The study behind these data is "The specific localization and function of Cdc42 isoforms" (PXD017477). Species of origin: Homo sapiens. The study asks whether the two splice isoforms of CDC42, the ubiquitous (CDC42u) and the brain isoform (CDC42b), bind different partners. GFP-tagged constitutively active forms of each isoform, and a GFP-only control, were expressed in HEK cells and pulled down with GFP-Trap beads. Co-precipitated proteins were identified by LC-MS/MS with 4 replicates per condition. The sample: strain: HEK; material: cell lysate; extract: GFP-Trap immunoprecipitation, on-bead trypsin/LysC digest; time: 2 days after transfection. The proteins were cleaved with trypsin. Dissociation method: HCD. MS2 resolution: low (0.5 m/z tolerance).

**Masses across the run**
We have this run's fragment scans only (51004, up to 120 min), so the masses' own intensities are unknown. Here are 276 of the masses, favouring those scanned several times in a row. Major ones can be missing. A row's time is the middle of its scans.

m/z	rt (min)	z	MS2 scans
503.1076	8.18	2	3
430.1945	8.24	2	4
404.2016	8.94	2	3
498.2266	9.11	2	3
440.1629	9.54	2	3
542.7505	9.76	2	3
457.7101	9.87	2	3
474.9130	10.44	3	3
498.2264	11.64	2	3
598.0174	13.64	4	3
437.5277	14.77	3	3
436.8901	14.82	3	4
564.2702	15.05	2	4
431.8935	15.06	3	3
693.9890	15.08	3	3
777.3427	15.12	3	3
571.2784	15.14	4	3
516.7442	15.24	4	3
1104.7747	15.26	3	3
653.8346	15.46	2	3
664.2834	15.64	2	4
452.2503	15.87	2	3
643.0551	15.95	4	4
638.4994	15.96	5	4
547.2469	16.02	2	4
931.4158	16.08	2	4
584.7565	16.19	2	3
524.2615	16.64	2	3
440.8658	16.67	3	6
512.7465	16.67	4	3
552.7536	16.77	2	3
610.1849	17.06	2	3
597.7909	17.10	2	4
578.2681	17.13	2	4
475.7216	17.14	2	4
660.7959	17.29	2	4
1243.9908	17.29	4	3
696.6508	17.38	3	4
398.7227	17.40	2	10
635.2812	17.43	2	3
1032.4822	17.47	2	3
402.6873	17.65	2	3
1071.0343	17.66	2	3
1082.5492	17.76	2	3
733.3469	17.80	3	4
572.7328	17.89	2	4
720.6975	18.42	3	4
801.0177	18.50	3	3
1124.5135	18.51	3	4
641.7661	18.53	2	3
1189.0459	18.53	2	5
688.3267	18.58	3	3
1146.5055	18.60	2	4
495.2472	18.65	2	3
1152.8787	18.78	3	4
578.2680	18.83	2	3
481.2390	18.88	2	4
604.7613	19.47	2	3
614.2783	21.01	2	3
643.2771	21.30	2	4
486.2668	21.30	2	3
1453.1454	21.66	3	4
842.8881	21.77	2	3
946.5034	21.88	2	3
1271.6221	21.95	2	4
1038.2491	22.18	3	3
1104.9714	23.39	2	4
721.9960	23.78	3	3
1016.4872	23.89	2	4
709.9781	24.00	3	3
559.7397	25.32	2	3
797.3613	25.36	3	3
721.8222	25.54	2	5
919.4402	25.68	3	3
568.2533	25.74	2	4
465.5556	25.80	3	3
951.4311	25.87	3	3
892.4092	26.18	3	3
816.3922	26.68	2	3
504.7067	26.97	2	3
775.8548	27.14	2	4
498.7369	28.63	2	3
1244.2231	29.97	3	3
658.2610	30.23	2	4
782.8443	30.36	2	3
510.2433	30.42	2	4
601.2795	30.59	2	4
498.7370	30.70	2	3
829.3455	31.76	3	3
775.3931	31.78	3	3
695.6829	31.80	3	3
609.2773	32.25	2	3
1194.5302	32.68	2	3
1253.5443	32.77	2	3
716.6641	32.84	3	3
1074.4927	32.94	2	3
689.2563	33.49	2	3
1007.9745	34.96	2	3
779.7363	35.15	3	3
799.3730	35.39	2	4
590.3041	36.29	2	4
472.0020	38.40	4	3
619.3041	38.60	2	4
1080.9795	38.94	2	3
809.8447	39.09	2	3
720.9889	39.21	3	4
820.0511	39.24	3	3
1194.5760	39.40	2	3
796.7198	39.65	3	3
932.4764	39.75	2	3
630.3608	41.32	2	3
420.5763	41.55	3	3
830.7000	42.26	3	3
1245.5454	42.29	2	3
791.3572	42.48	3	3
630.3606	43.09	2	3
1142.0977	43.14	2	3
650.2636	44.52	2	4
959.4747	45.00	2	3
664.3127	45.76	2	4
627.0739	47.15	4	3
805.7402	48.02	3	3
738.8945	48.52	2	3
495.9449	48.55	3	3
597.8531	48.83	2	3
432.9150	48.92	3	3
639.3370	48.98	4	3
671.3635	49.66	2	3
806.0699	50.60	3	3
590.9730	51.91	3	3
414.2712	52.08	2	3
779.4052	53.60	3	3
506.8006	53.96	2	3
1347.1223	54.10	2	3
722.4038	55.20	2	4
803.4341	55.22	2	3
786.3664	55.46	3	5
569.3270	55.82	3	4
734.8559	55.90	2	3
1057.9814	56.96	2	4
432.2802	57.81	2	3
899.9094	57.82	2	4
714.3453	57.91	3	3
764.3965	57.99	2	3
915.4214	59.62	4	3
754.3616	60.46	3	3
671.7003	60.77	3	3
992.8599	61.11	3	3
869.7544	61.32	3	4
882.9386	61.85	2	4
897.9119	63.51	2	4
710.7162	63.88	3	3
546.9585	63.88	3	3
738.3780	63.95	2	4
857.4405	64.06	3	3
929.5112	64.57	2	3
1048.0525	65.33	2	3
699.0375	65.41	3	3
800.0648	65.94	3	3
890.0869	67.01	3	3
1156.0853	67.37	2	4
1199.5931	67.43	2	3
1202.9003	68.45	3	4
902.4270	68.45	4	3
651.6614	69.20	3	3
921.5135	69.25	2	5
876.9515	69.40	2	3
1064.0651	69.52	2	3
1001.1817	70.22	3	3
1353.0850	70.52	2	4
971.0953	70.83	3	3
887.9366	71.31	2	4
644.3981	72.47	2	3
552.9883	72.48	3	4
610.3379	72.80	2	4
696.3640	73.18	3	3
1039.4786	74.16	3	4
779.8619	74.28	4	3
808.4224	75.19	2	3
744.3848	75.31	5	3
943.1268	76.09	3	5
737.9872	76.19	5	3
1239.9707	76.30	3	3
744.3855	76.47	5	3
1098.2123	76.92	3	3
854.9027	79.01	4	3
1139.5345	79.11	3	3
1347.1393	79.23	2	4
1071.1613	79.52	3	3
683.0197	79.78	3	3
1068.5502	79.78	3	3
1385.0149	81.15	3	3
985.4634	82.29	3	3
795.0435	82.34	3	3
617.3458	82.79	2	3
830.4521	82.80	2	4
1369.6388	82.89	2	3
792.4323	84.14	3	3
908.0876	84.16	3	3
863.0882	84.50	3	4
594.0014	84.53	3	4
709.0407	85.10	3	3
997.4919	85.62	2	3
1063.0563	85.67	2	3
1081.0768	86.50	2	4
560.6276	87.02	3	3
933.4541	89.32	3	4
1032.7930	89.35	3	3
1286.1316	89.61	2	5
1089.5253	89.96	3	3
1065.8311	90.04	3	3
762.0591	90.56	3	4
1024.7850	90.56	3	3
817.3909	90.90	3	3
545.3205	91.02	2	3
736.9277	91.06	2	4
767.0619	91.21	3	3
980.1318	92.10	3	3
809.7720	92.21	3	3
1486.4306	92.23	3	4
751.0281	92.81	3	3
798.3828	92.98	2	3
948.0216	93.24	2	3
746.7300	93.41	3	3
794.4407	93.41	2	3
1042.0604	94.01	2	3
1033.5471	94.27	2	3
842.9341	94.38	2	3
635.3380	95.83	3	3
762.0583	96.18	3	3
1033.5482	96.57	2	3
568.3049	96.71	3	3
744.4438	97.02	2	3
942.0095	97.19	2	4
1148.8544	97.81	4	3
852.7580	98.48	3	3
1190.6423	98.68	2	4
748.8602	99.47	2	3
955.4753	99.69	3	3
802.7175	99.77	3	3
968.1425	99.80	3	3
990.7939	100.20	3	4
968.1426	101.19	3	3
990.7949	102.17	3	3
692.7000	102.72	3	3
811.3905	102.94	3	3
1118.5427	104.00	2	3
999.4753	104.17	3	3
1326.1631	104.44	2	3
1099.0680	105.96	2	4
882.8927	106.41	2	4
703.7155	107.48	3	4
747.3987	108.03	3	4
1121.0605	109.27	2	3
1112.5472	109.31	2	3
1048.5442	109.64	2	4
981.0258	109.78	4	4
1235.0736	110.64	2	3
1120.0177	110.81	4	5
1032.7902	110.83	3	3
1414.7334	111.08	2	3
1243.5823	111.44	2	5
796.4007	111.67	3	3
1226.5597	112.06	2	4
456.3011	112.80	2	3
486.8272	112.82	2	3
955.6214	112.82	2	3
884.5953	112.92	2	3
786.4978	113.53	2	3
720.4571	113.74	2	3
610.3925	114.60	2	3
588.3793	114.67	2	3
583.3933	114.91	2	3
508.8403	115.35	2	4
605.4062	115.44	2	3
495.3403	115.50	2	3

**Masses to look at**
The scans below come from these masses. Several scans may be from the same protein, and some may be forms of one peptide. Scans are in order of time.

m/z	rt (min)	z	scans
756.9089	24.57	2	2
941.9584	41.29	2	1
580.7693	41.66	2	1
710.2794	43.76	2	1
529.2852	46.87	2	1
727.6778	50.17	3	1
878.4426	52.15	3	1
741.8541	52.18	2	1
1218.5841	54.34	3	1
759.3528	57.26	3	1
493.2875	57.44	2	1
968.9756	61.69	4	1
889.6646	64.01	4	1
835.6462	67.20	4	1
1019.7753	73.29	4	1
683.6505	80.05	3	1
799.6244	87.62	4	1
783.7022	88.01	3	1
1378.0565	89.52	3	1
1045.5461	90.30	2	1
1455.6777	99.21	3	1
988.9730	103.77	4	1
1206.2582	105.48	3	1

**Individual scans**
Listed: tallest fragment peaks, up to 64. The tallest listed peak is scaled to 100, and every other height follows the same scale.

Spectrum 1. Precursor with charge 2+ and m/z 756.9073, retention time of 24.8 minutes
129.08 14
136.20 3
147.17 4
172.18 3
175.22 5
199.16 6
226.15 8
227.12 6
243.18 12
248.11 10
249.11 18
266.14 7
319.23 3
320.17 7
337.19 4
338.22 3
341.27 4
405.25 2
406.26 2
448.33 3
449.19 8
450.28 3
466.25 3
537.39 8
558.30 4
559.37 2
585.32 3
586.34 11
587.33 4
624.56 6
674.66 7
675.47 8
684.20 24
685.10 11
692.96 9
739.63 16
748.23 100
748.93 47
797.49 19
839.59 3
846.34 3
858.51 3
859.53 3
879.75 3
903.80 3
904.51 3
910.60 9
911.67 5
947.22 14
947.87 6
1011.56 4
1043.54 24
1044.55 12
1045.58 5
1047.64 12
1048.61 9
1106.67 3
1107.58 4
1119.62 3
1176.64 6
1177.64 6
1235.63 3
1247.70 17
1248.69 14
What each peak is:
147.17 y1 +K
450.28 y3 +FR
537.39 y4 +S
797.49 y6 +FL
910.60 y7 +I
1047.64 y8 +H
1176.64 y9 +E
1247.70 y10 +A
624.56 y10^2
692.96 y11^2 +H
266.14 b2 +QH
337.19 b3 +A
466.25 b4 +E
129.08 y1-H2O
248.11 b2-H2O
249.11 b2-NH3
319.23 b3-H2O
320.17 b3-NH3
448.33 b4-H2O
449.19 b4-NH3
585.32 b5-H2O
586.34 b5-NH3
846.34 b7-NH3
684.20 y11-H2O^2 or b11^2
748.23 p-H2O^2
587.33 b5-NH3 isotope
911.67 y7 isotope
1048.61 y8 isotope
1248.69 y10 isotope
Candidate: QHAEHIFLSFRK
Reliability: firm
From: Exportin-4 (XPO4, Q9C0E2)

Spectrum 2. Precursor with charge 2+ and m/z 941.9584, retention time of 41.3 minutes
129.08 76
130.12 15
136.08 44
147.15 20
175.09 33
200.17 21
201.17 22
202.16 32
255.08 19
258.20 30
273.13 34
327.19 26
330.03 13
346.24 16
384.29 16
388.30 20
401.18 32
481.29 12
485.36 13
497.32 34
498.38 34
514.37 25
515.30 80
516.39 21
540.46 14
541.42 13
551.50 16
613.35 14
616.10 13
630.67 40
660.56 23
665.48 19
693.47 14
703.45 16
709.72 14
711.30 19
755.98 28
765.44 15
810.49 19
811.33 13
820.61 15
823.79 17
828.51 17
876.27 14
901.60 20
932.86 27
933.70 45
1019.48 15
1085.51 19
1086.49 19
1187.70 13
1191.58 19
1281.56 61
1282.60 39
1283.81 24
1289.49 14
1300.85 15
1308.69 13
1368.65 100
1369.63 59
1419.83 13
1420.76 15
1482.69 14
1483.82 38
What each peak is:
147.15 y1 +K
388.30 y3 +LQ
665.48 y5 +NY
828.51 y6 +Y
1085.51 y8 +QE
1368.65 y10 +PW
1482.69 y11 +N
202.16 b2 +NS
273.13 b3 +A
401.18 b4 +K
515.30 b5 +N
129.08 y1-H2O
258.20 y2-NH3
810.49 y6-H2O
255.08 b3-H2O
384.29 b4-NH3
497.32 b5-H2O
932.86 p-H2O^2
136.08 Y immonium
516.39 b5 isotope
1369.63 y10 isotope
Candidate: NSAKNPWQEYNYLQK
Reliability: firm
From: Conserved oligomeric Golgi complex subunit 7 (COG7, P83436)

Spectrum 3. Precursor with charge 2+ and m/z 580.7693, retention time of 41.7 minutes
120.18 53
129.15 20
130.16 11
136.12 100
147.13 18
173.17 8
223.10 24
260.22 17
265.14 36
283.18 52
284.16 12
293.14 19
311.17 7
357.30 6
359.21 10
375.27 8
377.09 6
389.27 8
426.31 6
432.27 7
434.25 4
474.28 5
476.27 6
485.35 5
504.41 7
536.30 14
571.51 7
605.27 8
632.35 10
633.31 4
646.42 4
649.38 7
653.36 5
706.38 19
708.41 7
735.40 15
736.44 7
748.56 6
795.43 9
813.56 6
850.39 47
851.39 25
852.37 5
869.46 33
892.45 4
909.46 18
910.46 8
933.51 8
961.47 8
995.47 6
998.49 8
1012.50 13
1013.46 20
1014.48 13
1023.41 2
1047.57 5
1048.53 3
What each peak is:
147.13 y1 +K
375.27 y3 +EV
474.28 y4 +V
632.35 y6 +SA
735.40 y7 +C
850.39 y8 +D
1013.46 y9 +Y
311.17 b2 +FY
1014.48 b9
129.15 y1-H2O
357.30 y3-H2O
359.21 y7-H2O^2
995.47 y9-H2O
293.14 b2-H2O
283.18 a2
136.12 Y immonium
633.31 y6 isotope
736.44 y7 isotope
851.39 y8 isotope
Candidate: FYDCSAVEVK
Reliability: good
From: Partitioning defective 6 homolog gamma (PARD6G, Q9BYG4)

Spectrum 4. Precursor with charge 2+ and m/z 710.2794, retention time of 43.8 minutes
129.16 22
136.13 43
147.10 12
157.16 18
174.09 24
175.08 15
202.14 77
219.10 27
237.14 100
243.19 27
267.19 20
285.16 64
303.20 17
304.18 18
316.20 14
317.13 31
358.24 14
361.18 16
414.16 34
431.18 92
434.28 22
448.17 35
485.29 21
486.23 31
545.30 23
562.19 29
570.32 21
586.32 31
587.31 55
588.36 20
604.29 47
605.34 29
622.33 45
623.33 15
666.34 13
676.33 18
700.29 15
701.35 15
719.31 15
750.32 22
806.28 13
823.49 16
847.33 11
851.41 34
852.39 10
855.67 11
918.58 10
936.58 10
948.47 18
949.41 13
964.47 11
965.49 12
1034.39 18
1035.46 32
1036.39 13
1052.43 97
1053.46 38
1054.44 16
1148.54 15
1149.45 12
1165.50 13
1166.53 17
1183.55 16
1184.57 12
What each peak is:
237.14 y2 +MS
202.14 b2 +NS
303.20 b3 +T
622.33 b6 +YGV
823.49 b8 +NS
1052.43 b10 +ND
1183.55 b11 +M
219.10 y2-H2O
666.34 y6-H2O
285.16 b3-H2O
448.17 b4-H2O
604.29 b6-H2O
719.31 b7-NH3
806.28 b8-NH3
1034.39 b10-H2O
1035.46 b10-NH3
1165.50 b11-H2O
1166.53 b11-NH3
174.09 a2
701.35 p-H2O^2
136.13 Y immonium
623.33 b6 isotope
1036.39 b10-NH3 isotope
1053.46 b10 isotope
1184.57 b11 isotope
Candidate: NSTYGVNSNDMMS
Reliability: firm
From: Exportin-7 (XPO7, Q9UIA9)

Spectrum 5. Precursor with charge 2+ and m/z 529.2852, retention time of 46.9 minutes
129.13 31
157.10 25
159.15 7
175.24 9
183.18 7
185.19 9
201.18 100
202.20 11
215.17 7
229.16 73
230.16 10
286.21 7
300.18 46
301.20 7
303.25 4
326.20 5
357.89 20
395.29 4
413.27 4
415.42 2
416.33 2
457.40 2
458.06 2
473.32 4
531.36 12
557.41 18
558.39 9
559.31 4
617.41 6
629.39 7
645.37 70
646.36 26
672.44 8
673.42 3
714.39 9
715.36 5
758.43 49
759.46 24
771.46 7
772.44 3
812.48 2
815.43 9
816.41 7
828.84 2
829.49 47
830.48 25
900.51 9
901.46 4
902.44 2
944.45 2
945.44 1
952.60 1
What each peak is:
175.24 y1 +R
303.25 y2 +Q
416.33 y3 +L
473.32 y4 +G
645.37 y6 +DG
758.43 y7 +L
829.49 y8 +A
415.42 y8^2
229.16 b2 +DL
300.18 b3 +A
413.27 b4 +L
157.10 y1-H2O
286.21 y2-NH3
812.48 y8-NH3
395.29 b4-H2O
201.18 a2
646.36 y6 isotope
759.46 y7 isotope
830.48 y8 isotope
Candidate: DLALDGGLQR
Reliability: firm
From: Partitioning defective 6 homolog gamma (PARD6G, Q9BYG4)

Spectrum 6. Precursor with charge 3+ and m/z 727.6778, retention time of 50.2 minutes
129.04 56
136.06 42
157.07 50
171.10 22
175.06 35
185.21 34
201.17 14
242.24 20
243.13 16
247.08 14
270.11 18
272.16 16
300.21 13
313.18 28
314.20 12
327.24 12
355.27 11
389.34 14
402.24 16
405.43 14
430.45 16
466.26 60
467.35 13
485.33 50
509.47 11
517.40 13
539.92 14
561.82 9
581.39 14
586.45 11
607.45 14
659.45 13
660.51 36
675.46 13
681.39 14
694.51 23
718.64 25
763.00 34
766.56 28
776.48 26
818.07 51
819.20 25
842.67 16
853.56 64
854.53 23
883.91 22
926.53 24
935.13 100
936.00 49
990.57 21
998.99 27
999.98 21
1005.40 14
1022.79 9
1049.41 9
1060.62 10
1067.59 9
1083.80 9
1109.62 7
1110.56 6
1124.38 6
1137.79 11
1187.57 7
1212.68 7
What each peak is:
175.06 y1 +R
402.24 y3 +AR
517.40 y4 +D
766.56 y14^2
818.07 y15^2 +C
853.56 y16^2 +A
935.13 y17^2 +Y
998.99 y18^2 +Q
185.21 b2 +AL
313.18 b3 +Q
1005.40 b10
157.07 a2 or y1-H2O
136.06 Y immonium
Candidate: ALQYACGNALVCDNVEDARR
Reliability: good
From: Structural maintenance of chromosomes protein 1A (SMC1A, Q14683)

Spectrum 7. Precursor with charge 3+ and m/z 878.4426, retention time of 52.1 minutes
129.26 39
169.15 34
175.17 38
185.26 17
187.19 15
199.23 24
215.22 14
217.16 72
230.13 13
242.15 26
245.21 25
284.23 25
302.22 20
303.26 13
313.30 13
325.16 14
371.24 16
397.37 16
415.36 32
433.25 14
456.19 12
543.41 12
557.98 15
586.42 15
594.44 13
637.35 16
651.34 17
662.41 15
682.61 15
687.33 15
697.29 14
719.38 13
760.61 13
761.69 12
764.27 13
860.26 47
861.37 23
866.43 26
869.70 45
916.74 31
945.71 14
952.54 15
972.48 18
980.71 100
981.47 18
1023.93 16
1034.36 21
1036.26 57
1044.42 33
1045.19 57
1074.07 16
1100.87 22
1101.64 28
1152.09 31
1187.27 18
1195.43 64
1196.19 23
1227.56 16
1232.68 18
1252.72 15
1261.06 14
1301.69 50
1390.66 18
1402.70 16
What each peak is:
175.17 y1 +R
687.33 y5
1232.68 y10
1390.66 y12 +SA
760.61 y13^2 +E
860.26 y15^2 +AQ
916.74 y16^2 +L
980.71 y18^2 +GA
1044.42 y19^2 +Q
1100.87 y20^2 +L
1195.43 y22^2 +ST
1261.06 y23^2 +M
245.21 b2 +IM
433.25 b4 +ST
557.98 b11^2
217.16 a2
Candidate: IMSTLQGALAQESACNNTLQQQKR
Reliability: good
From: Mitotic checkpoint serine/threonine-protein kinase BUB1 beta (BUB1B, O60566)

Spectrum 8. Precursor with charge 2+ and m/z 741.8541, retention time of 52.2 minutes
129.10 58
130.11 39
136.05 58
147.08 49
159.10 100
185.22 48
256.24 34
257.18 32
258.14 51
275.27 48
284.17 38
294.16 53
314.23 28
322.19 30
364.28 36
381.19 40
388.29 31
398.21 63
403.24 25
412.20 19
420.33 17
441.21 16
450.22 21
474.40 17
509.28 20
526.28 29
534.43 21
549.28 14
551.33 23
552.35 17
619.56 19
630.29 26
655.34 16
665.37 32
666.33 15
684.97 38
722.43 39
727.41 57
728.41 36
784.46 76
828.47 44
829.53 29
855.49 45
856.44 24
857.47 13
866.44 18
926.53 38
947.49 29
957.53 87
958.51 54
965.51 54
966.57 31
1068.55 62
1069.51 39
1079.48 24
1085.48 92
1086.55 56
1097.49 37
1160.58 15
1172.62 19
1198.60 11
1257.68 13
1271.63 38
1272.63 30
Against scan 2, the neutral mass is about 400.21 Da lighter. Shared peaks include that scan's y1, y3, y5, y6 and y8.
What each peak is:
147.08 y1 +K
275.27 y2 +Q
388.29 y3 +L
551.33 y4 +Y
665.37 y5 +N
828.47 y6 +Y
957.53 y7 +E
1085.48 y8 +Q
1271.63 y9 +W
684.97 y10^2 +P
398.21 b3 +NPW
526.28 b4 +Q
655.34 b5 +E
129.10 y1-H2O
381.19 b3-NH3
509.28 b4-NH3
534.43 y8-H2O^2 or y4-NH3
136.05 Y immonium
159.10 W immonium
666.33 y5 isotope
829.53 y6 isotope
958.51 y7 isotope
1086.55 y8 isotope
1272.63 y9 isotope
Candidate: NPWQEYNYLQK
Reliability: firm
From: Conserved oligomeric Golgi complex subunit 7 (COG7, P83436)

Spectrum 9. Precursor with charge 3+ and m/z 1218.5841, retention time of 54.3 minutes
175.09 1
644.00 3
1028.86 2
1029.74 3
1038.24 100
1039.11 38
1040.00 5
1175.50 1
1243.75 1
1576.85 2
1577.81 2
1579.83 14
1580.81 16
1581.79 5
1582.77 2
What each peak is: nothing assigned
Candidate: unassigned

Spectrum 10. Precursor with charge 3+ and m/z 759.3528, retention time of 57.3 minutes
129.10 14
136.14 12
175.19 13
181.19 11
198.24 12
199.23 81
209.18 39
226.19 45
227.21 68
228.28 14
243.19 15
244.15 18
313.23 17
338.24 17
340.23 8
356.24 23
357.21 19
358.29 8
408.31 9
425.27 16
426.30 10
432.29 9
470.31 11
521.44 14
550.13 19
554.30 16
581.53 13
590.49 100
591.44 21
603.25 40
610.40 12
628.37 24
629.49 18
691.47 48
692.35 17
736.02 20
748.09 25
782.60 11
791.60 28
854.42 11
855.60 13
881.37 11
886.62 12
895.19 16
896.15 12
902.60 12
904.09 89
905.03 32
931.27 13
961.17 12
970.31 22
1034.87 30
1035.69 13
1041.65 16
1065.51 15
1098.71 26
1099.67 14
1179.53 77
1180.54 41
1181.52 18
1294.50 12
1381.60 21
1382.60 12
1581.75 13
What each peak is:
175.19 y1 +R
425.27 y3 +FC
554.30 y4 +E
854.42 y6 +YH
1179.53 y9 +PNN
590.49 y9^2
1294.50 y10 +D
432.29 y10^3
1381.60 y11 +S
748.09 y12^2 +L
1581.75 y13 +S
791.60 y13^2
855.60 y14^2 +Q
904.09 y15^2 +P
603.25 y15^3
961.17 y16^2 +N
227.21 b2 +IL
356.24 b3 +E
470.31 b4 +N
1065.51 y8-NH3
209.18 b2-H2O
338.24 b3-H2O
199.23 a2
691.47 y11^2 or y5
782.60 y13-H2O^2 or b7
136.14 Y immonium
1180.54 y9 isotope
1382.60 y11 isotope
Candidate: ILENPQSLSDPNNYHEFCR
Reliability: good
From: Exportin-7 (XPO7, Q9UIA9)

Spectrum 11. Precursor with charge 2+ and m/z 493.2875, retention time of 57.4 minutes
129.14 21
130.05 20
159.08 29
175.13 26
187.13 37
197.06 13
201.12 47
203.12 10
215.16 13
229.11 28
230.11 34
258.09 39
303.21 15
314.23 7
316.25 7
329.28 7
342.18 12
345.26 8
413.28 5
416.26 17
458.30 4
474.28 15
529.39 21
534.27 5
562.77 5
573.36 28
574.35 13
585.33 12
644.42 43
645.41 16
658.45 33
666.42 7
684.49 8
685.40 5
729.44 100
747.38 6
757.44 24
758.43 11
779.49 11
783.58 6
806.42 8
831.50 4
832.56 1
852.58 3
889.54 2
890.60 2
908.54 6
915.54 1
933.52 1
What each peak is:
175.13 y1 +R
345.26 y3 +AV
474.28 y4 +E
573.36 y5 +V
644.42 y6 +A
757.44 y7 +L
229.11 b2 +DL
342.18 b3 +L
413.28 b4 +A
852.58 y8-H2O
201.12 a2
314.23 a3
574.35 y5 isotope
645.41 y6 isotope
758.43 y7 isotope
Candidate: DLLAVEAVR
Reliability: firm
From: Rho guanine nucleotide exchange factor 40 (ARHGEF40, Q8TER5)

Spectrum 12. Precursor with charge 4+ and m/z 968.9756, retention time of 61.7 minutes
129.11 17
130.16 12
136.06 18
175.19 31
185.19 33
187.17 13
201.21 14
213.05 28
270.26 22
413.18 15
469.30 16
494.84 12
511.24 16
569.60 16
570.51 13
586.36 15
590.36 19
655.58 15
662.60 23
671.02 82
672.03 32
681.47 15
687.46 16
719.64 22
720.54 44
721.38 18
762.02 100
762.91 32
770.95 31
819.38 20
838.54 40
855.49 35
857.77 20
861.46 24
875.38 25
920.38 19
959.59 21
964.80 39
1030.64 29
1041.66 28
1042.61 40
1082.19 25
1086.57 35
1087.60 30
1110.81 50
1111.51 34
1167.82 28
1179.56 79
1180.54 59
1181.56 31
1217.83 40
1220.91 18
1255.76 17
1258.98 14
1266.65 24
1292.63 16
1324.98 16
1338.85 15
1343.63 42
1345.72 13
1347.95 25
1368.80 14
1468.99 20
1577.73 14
What each peak is:
511.24 y4
855.49 y7 +NDD
1179.56 y10 +PIN
590.36 y10^2
1292.63 y11 +L
1577.73 y14 +GDL
1082.19 y19^2
1110.81 y20^2 +G
1217.83 y22^2 +TI
1324.98 y24^2 +DV
1468.99 y27^2 +SNS
213.05 b2 +LV
687.46 b6
413.18 b7^2 +H
469.30 b8^2 +I
671.02 b12^2
770.95 b14^2 +VT
1030.64 b19^2
861.46 b24^3
1347.95 b25^2 +L
129.11 y1-H2O
1338.85 b25-H2O^2
185.19 a2
720.54 b13^2 or b20^3
136.06 Y immonium
1180.54 y10 isotope
Candidate: LVVHTHHISNSDVTIGYADVHGDLLPINNDDNFCK
Reliability: good
From: Partitioning defective 6 homolog gamma (PARD6G, Q9BYG4)

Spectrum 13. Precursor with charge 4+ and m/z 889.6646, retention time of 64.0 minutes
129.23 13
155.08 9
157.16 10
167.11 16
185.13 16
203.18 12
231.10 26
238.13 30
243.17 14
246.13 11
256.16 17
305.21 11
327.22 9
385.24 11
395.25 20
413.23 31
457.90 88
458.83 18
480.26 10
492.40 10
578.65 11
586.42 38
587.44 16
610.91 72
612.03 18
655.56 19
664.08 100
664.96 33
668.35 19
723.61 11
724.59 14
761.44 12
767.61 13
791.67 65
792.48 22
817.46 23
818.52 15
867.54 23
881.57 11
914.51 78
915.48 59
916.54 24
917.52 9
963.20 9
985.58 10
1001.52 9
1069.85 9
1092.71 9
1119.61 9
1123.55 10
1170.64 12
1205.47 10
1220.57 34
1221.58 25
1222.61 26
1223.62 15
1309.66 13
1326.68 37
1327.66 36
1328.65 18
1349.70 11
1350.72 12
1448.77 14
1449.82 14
What each peak is:
305.21 y3 +GTK
586.42 y6 +PAL
817.46 y9 +GAC
914.51 y10 +P
457.90 y10^2
1001.52 y11 +S
1326.68 y16
664.08 y16^2
791.67 y19^2 +PSA
243.17 b2 +[+42.0106]-AE
1222.61 b12
1309.66 b13 +S
655.56 b13^2
129.23 y1-H2O
480.26 b5-H2O
587.44 y6 isotope
818.52 y9 isotope
915.48 y10 isotope
1223.62 b12 isotope
1327.66 y16 isotope
Candidate: [+42.0106]-AEPSAATQSHSISSSSFGAEPSAPGGGGSPGACPALGTK
Reliability: good
From: Reticulon-3 (RTN3, O95197)

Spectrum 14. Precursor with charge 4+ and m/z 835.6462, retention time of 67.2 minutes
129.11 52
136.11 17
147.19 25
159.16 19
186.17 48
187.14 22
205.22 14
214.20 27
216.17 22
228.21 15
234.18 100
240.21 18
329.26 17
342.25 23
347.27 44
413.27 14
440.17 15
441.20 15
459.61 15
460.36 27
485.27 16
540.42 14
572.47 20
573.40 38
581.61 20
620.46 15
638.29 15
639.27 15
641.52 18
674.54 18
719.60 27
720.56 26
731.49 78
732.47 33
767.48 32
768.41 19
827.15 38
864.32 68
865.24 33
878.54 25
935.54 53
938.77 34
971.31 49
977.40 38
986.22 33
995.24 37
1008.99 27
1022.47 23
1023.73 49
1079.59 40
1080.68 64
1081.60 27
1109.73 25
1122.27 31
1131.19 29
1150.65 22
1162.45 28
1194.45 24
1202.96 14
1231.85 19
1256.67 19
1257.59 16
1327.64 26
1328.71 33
What each peak is: nothing assigned
Candidate: no reliable match

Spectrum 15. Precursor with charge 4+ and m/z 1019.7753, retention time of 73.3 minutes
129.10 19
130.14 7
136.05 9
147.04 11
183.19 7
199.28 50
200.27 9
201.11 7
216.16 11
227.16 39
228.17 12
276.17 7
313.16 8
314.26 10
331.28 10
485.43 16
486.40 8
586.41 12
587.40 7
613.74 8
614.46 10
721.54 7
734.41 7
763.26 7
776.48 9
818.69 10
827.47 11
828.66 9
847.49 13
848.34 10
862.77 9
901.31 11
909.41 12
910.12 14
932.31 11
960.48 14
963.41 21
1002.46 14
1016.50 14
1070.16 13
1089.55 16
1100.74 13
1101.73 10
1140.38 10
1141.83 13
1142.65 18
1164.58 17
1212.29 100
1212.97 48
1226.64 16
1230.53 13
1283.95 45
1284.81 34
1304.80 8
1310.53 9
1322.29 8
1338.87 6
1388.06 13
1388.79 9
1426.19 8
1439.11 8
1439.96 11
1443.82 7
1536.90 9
What each peak is:
147.04 y1 +K
276.17 y2 +E
847.49 y7
960.48 y8 +I
1089.55 y9 +E
1226.64 y10 +H
613.74 y10^2
763.26 y12^2 +WL
1100.74 y18^2
734.41 y18^3
1164.58 y19^2 +Q
1443.82 y24^2
1070.16 y27^3 +HGQ
1283.95 y33^3
227.16 b2 +LL
314.26 b3 +S
1310.53 b34^3
129.10 y1-H2O
721.54 b7-H2O
199.28 a2
1212.29 y31^3 or y20-H2O^2
Candidate: LLSQPISQHGQLANFLQAHEHLSWLHEINSQELEK isolated at M+1
Reliability: fair
Alternatives: LLSQPISQHGQLAN[+0.9840]FLQAHEHLSWLHEINSQELEK (speculative); LLSQPISQHGQ[+0.9840]LANFLQAHEHLSWLHEINSQELEK (speculative)
From: Nuclear pore complex protein Nup133 (NUP133, Q8WUM0), if the peptide is right

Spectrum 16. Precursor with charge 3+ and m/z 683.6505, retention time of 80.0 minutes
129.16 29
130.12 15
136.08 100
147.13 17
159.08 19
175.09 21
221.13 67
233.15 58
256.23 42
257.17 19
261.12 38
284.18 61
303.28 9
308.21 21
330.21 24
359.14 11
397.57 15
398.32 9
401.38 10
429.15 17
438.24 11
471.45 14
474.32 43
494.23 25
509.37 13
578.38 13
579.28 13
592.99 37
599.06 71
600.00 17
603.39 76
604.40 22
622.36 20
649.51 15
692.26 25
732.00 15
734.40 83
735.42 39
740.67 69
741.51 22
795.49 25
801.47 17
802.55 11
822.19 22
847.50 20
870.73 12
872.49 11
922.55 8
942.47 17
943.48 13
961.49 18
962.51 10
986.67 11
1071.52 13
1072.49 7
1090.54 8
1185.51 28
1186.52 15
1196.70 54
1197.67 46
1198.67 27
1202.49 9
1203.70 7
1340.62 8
What each peak is:
175.09 y1 +R
474.32 y4 +GIE
603.39 y5 +E
734.40 y6 +M
847.50 y7 +L
961.49 y8 +N
1090.54 y9 +E
1340.62 y11 +CF
1202.49 b10
578.38 b5-H2O
579.28 b5-NH3
692.26 b6-NH3
471.45 b8-H2O^2
592.99 b10-H2O^2
649.51 b11-H2O^2
604.40 y5 isotope
735.42 y6 isotope
962.51 y8 isotope
Candidate: QQAMHLCFENLMEGIER
Reliability: good
From: Exportin-7 (XPO7, Q9UIA9)

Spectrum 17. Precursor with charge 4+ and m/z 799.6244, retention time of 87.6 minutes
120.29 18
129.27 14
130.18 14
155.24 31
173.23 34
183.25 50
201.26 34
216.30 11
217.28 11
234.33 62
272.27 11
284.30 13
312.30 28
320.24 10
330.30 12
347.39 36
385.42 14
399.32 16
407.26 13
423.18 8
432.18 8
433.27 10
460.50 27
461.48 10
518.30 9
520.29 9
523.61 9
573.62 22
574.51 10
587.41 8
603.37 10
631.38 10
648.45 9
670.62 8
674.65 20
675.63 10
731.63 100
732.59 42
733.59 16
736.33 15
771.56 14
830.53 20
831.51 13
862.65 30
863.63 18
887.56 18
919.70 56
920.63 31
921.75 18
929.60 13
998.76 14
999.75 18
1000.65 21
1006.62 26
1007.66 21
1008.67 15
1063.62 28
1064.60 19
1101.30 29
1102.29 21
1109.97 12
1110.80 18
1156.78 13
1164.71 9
What each peak is: nothing assigned
Candidate: unknown

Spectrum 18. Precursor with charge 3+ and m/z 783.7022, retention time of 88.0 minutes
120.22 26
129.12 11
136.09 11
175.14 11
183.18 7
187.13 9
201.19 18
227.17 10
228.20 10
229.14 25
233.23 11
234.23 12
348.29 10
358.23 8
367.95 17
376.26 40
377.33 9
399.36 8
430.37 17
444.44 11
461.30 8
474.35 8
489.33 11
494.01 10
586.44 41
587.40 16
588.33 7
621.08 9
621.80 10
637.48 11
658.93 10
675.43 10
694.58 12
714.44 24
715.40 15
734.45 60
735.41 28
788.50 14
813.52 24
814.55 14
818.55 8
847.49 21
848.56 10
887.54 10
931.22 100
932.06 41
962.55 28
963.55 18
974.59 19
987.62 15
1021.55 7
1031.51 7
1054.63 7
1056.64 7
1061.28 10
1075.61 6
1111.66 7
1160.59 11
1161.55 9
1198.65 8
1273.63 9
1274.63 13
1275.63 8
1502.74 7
What each peak is:
234.23 y2 +SK
430.37 y4 +PV
1021.55 y10
1273.63 y12 +DH
637.48 y12^2
931.22 y17^2
621.08 y17^3
987.62 y18^2 +L
658.93 y18^3
1061.28 y19^2 +F
229.14 b2 +LD
376.26 b3 +F
489.33 b4 +L
586.44 b5 +P
129.12 y1-H2O
813.52 y8-H2O
201.19 a2
348.29 a3
461.30 a4
358.23 b3-H2O or b6^2
120.22 F immonium
377.33 b3 isotope
814.55 y8-H2O isotope
Candidate: LDFLPEMMVDHCSLNSSPVSK
Reliability: good
From: Isoform 4 of CUGBP Elav-like family member 1 (CELF1, Q92879-4)

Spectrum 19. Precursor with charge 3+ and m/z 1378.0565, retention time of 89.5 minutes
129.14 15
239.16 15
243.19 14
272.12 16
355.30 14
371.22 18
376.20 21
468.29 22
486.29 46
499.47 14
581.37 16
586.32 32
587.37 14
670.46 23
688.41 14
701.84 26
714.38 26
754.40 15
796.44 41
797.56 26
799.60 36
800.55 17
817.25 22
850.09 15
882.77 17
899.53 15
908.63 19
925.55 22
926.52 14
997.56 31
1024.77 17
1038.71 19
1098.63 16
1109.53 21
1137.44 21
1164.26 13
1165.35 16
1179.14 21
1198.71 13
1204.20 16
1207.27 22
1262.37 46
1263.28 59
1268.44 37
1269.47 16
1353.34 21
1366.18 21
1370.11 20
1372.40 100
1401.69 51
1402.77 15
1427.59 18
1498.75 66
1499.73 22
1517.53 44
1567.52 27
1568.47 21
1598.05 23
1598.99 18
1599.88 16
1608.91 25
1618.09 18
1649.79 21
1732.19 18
What each peak is:
376.20 y3 +TQK
688.41 y6 +IAQ
817.25 y7 +E
1401.69 y12
1598.05 y14 +PV
799.60 y14^2
850.09 y15^2 +T
1165.35 y21^2
1262.37 y23^2 +PP
1517.53 y28^2
272.12 b3 +DGV
486.29 b5 +LT
997.56 b10
499.47 b10^2
1098.63 b11 +T
1608.91 b16
1366.18 b27^2
129.14 y1-H2O
468.29 b5-H2O
581.37 b6-H2O
670.46 b7 or y6-H2O
1402.77 y12 isotope
1598.99 y14 isotope
Candidate: DGVLTLANNVTPAKDVPPLSETEATPVPIKDMEIAQTQK isolated at M+1
Reliability: good
From: Microtubule-associated protein 4 (MAP4, P27816)

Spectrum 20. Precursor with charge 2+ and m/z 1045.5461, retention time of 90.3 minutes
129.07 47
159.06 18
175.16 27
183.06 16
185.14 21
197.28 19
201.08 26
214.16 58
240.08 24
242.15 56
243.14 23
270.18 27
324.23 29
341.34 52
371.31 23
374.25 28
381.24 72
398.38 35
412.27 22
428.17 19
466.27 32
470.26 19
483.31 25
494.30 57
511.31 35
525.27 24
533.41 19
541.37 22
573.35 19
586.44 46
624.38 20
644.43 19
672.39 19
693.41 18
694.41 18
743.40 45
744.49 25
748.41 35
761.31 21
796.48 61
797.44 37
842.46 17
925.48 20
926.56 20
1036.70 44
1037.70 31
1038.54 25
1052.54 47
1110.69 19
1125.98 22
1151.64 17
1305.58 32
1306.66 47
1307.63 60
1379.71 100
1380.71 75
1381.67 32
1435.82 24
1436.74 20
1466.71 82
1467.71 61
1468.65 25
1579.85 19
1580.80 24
What each peak is:
533.41 y4
761.31 y6 +EV
1052.54 y8 +YQ
1151.64 y9 +V
1379.71 y11 +PM
1466.71 y12 +S
1579.85 y13 +L
242.15 b2 +QL
341.34 b3 +V
398.38 b4 +G
511.31 b5 +L
624.38 b6 +L
129.07 y1-H2O
743.40 y6-H2O
324.23 b3-NH3
381.24 b4-NH3
494.30 b5-NH3
693.41 b7-H2O
694.41 b7-NH3
214.16 a2
483.31 a5
1036.70 p-H2O^2
744.49 y6-H2O isotope
1380.71 y11 isotope
1467.71 y12 isotope
Candidate: QLVGLLSPMVYQEVEEQK
Reliability: firm
From: IQ calmodulin-binding motif-containing protein 1 (IQCB1, Q15051)

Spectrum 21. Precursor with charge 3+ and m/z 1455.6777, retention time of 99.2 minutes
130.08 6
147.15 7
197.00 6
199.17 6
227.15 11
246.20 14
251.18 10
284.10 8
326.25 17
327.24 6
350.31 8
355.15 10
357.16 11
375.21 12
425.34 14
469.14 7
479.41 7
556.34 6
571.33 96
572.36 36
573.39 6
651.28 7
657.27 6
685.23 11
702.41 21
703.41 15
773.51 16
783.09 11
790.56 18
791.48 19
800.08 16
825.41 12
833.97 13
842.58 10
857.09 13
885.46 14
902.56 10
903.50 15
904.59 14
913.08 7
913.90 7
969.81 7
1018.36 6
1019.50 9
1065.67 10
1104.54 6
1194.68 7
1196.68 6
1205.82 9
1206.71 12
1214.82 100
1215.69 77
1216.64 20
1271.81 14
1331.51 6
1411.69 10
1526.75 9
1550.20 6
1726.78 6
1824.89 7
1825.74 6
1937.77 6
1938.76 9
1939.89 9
What each peak is: nothing assigned
Candidate: unidentified

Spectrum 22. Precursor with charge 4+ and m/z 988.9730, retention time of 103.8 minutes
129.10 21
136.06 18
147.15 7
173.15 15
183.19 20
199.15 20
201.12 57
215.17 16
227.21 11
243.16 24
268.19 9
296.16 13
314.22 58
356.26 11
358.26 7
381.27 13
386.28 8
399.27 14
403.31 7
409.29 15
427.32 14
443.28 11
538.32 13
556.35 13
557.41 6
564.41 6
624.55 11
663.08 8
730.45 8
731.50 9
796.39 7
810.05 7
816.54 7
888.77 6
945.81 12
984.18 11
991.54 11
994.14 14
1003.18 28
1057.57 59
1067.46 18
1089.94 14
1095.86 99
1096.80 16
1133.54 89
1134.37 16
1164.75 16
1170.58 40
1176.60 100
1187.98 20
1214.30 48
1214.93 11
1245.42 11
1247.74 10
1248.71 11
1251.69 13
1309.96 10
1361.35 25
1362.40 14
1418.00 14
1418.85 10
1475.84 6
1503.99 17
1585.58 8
What each peak is:
147.15 y1 +K
403.31 y3 +QQ
731.50 y6 +NTL
991.54 y8 +EM
1247.74 y10 +KQ
624.55 y10^2
810.05 y13^2 +EEI
1067.46 y18^2
1187.98 y20^2 +LK
1245.42 y21^2 +D
1309.96 y22^2 +E
1361.35 y23^2 +C
984.18 y25^3 +DL
1503.99 y26^2 +G
1585.58 y27^2 +Y
1057.57 y27^3
1095.86 y28^3 +D
1133.54 y29^3 +I
1176.60 y30^3 +E
1214.30 y31^3 +I
1251.69 y32^3 +L
201.12 b2 +EA
314.22 b3 +L
427.32 b4 +I
556.35 b5 +E
129.10 y1-H2O
386.28 y3-NH3
183.19 b2-H2O
296.16 b3-H2O
409.29 b4-H2O
538.32 b5-H2O
173.15 a2
399.27 a4
945.81 y24^3 or b25^3
1418.00 y24^2 or b25^2
136.06 Y immonium
557.41 b5 isotope
Candidate: EALIEIDYGDLCEDLKDAQAEEEIKQEMNTLQQK
Reliability: good
From: Structural maintenance of chromosomes protein 1A (SMC1A, Q14683)

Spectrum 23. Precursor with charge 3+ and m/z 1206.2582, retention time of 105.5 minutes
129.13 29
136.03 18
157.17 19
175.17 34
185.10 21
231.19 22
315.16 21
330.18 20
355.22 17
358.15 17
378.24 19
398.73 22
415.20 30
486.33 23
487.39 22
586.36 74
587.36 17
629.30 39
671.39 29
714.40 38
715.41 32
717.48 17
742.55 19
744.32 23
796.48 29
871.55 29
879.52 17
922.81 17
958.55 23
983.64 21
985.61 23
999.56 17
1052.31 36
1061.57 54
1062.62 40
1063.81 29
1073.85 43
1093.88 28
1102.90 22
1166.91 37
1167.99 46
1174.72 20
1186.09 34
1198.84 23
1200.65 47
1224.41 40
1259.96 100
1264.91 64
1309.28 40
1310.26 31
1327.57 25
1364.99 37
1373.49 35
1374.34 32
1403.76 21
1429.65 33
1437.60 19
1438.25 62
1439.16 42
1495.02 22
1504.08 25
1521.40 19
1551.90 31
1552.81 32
What each peak is:
175.17 y1 +R
671.39 y6
742.55 y7 +A
871.55 y8 +E
958.55 y9 +S
1061.57 y10 +C
1174.72 y11 +L
1429.65 y14 +LAA
983.64 y20^2
1052.31 y21^2 +H
1102.90 y22^2 +T
1166.91 y23^2 +E
1224.41 y24^2 +N
1259.96 y25^2 +A
1309.28 y26^2 +V
1551.90 y30^2
185.10 b2 +LA
415.20 b4 +DD
629.30 b6 +VD
315.16 b6^2
999.56 b9 +LEQ
922.81 b17^2
1186.09 b23^2
486.33 a5
157.17 a2 or y1-H2O
1093.88 b21^2 or y22-H2O^2
1373.49 y27^2 or b27^2
1437.60 b28^2 or y28^2
1062.62 y10 isotope
Candidate: LADDVDLEQVANETHGHVGADLAALCSEAALQAIR isolated at M+1
Reliability: tentative
Alternatives: LADDVDLEQVAN[+0.9840]ETHGHVGADLAALCSEAALQAIR (speculative)
Either deamidation, or the instrument picked a heavier isotope.
From: Transitional endoplasmic reticulum ATPase (VCP, P55072), if the peptide is right

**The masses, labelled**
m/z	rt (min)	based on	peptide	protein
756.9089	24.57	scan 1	QHAEHIFLSFRK	XPO4
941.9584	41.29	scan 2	NSAKNPWQEYNYLQK	COG7
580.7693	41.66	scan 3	FYDCSAVEVK	PARD6G
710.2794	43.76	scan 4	NSTYGVNSNDMMS	XPO7
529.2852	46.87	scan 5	DLALDGGLQR	PARD6G
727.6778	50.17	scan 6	ALQYACGNALVCDNVEDARR	SMC1A
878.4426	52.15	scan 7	IMSTLQGALAQESACNNTLQQQKR	BUB1B
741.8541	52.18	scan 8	NPWQEYNYLQK	COG7
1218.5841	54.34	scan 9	unknown	-
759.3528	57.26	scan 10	ILENPQSLSDPNNYHEFCR	XPO7
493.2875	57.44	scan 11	DLLAVEAVR	ARHGEF40
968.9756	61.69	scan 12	LVVHTHHISNSDVTIGYADVHGDLLPINNDDNFCK	PARD6G
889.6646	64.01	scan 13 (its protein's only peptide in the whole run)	[+42.0106]-AEPSAATQSHSISSSSFGAEPSAPGGGGSPGACPALGTK	RTN3 (rests on one peptide)
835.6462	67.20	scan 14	unknown	-
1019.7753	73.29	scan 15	LLSQPISQHGQLANFLQAHEHLSWLHEINSQELEK isolated at M+1 (uncertain)	NUP133, if the peptide is right
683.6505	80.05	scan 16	QQAMHLCFENLMEGIER	XPO7
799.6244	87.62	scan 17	unknown	-
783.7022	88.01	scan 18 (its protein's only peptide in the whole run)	LDFLPEMMVDHCSLNSSPVSK	CELF1 (rests on one peptide)
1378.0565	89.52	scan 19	DGVLTLANNVTPAKDVPPLSETEATPVPIKDMEIAQTQK isolated at M+1	MAP4
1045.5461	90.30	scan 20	QLVGLLSPMVYQEVEEQK	IQCB1
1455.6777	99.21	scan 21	unknown	-
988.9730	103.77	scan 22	EALIEIDYGDLCEDLKDAQAEEEIKQEMNTLQQK	SMC1A
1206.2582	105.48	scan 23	LADDVDLEQVANETHGHVGADLAALCSEAALQAIR isolated at M+1 (uncertain)	VCP, if the peptide is right

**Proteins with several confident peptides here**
- Scans 2 and 8: 2 peptides of Conserved oligomeric Golgi complex subunit 7 (COG7, P83436). These scans cover residues 523-537 of its 770 residues.
- Scans 3, 5 and 12: 3 peptides of Partitioning defective 6 homolog gamma (PARD6G, Q9BYG4). These scans cover residues 13-22, 48-82 and 338-347 of its 376 residues.
- Scans 4, 10 and 16: 3 peptides of Exportin-7 (XPO7, Q9UIA9). These scans cover residues 314-332, 1032-1048 and 1075-1087 of its 1087 residues.
- Scans 6 and 22: 2 peptides of Structural maintenance of chromosomes protein 1A (SMC1A, Q14683). These scans cover residues 608-627 and 976-1009 of its 1233 residues.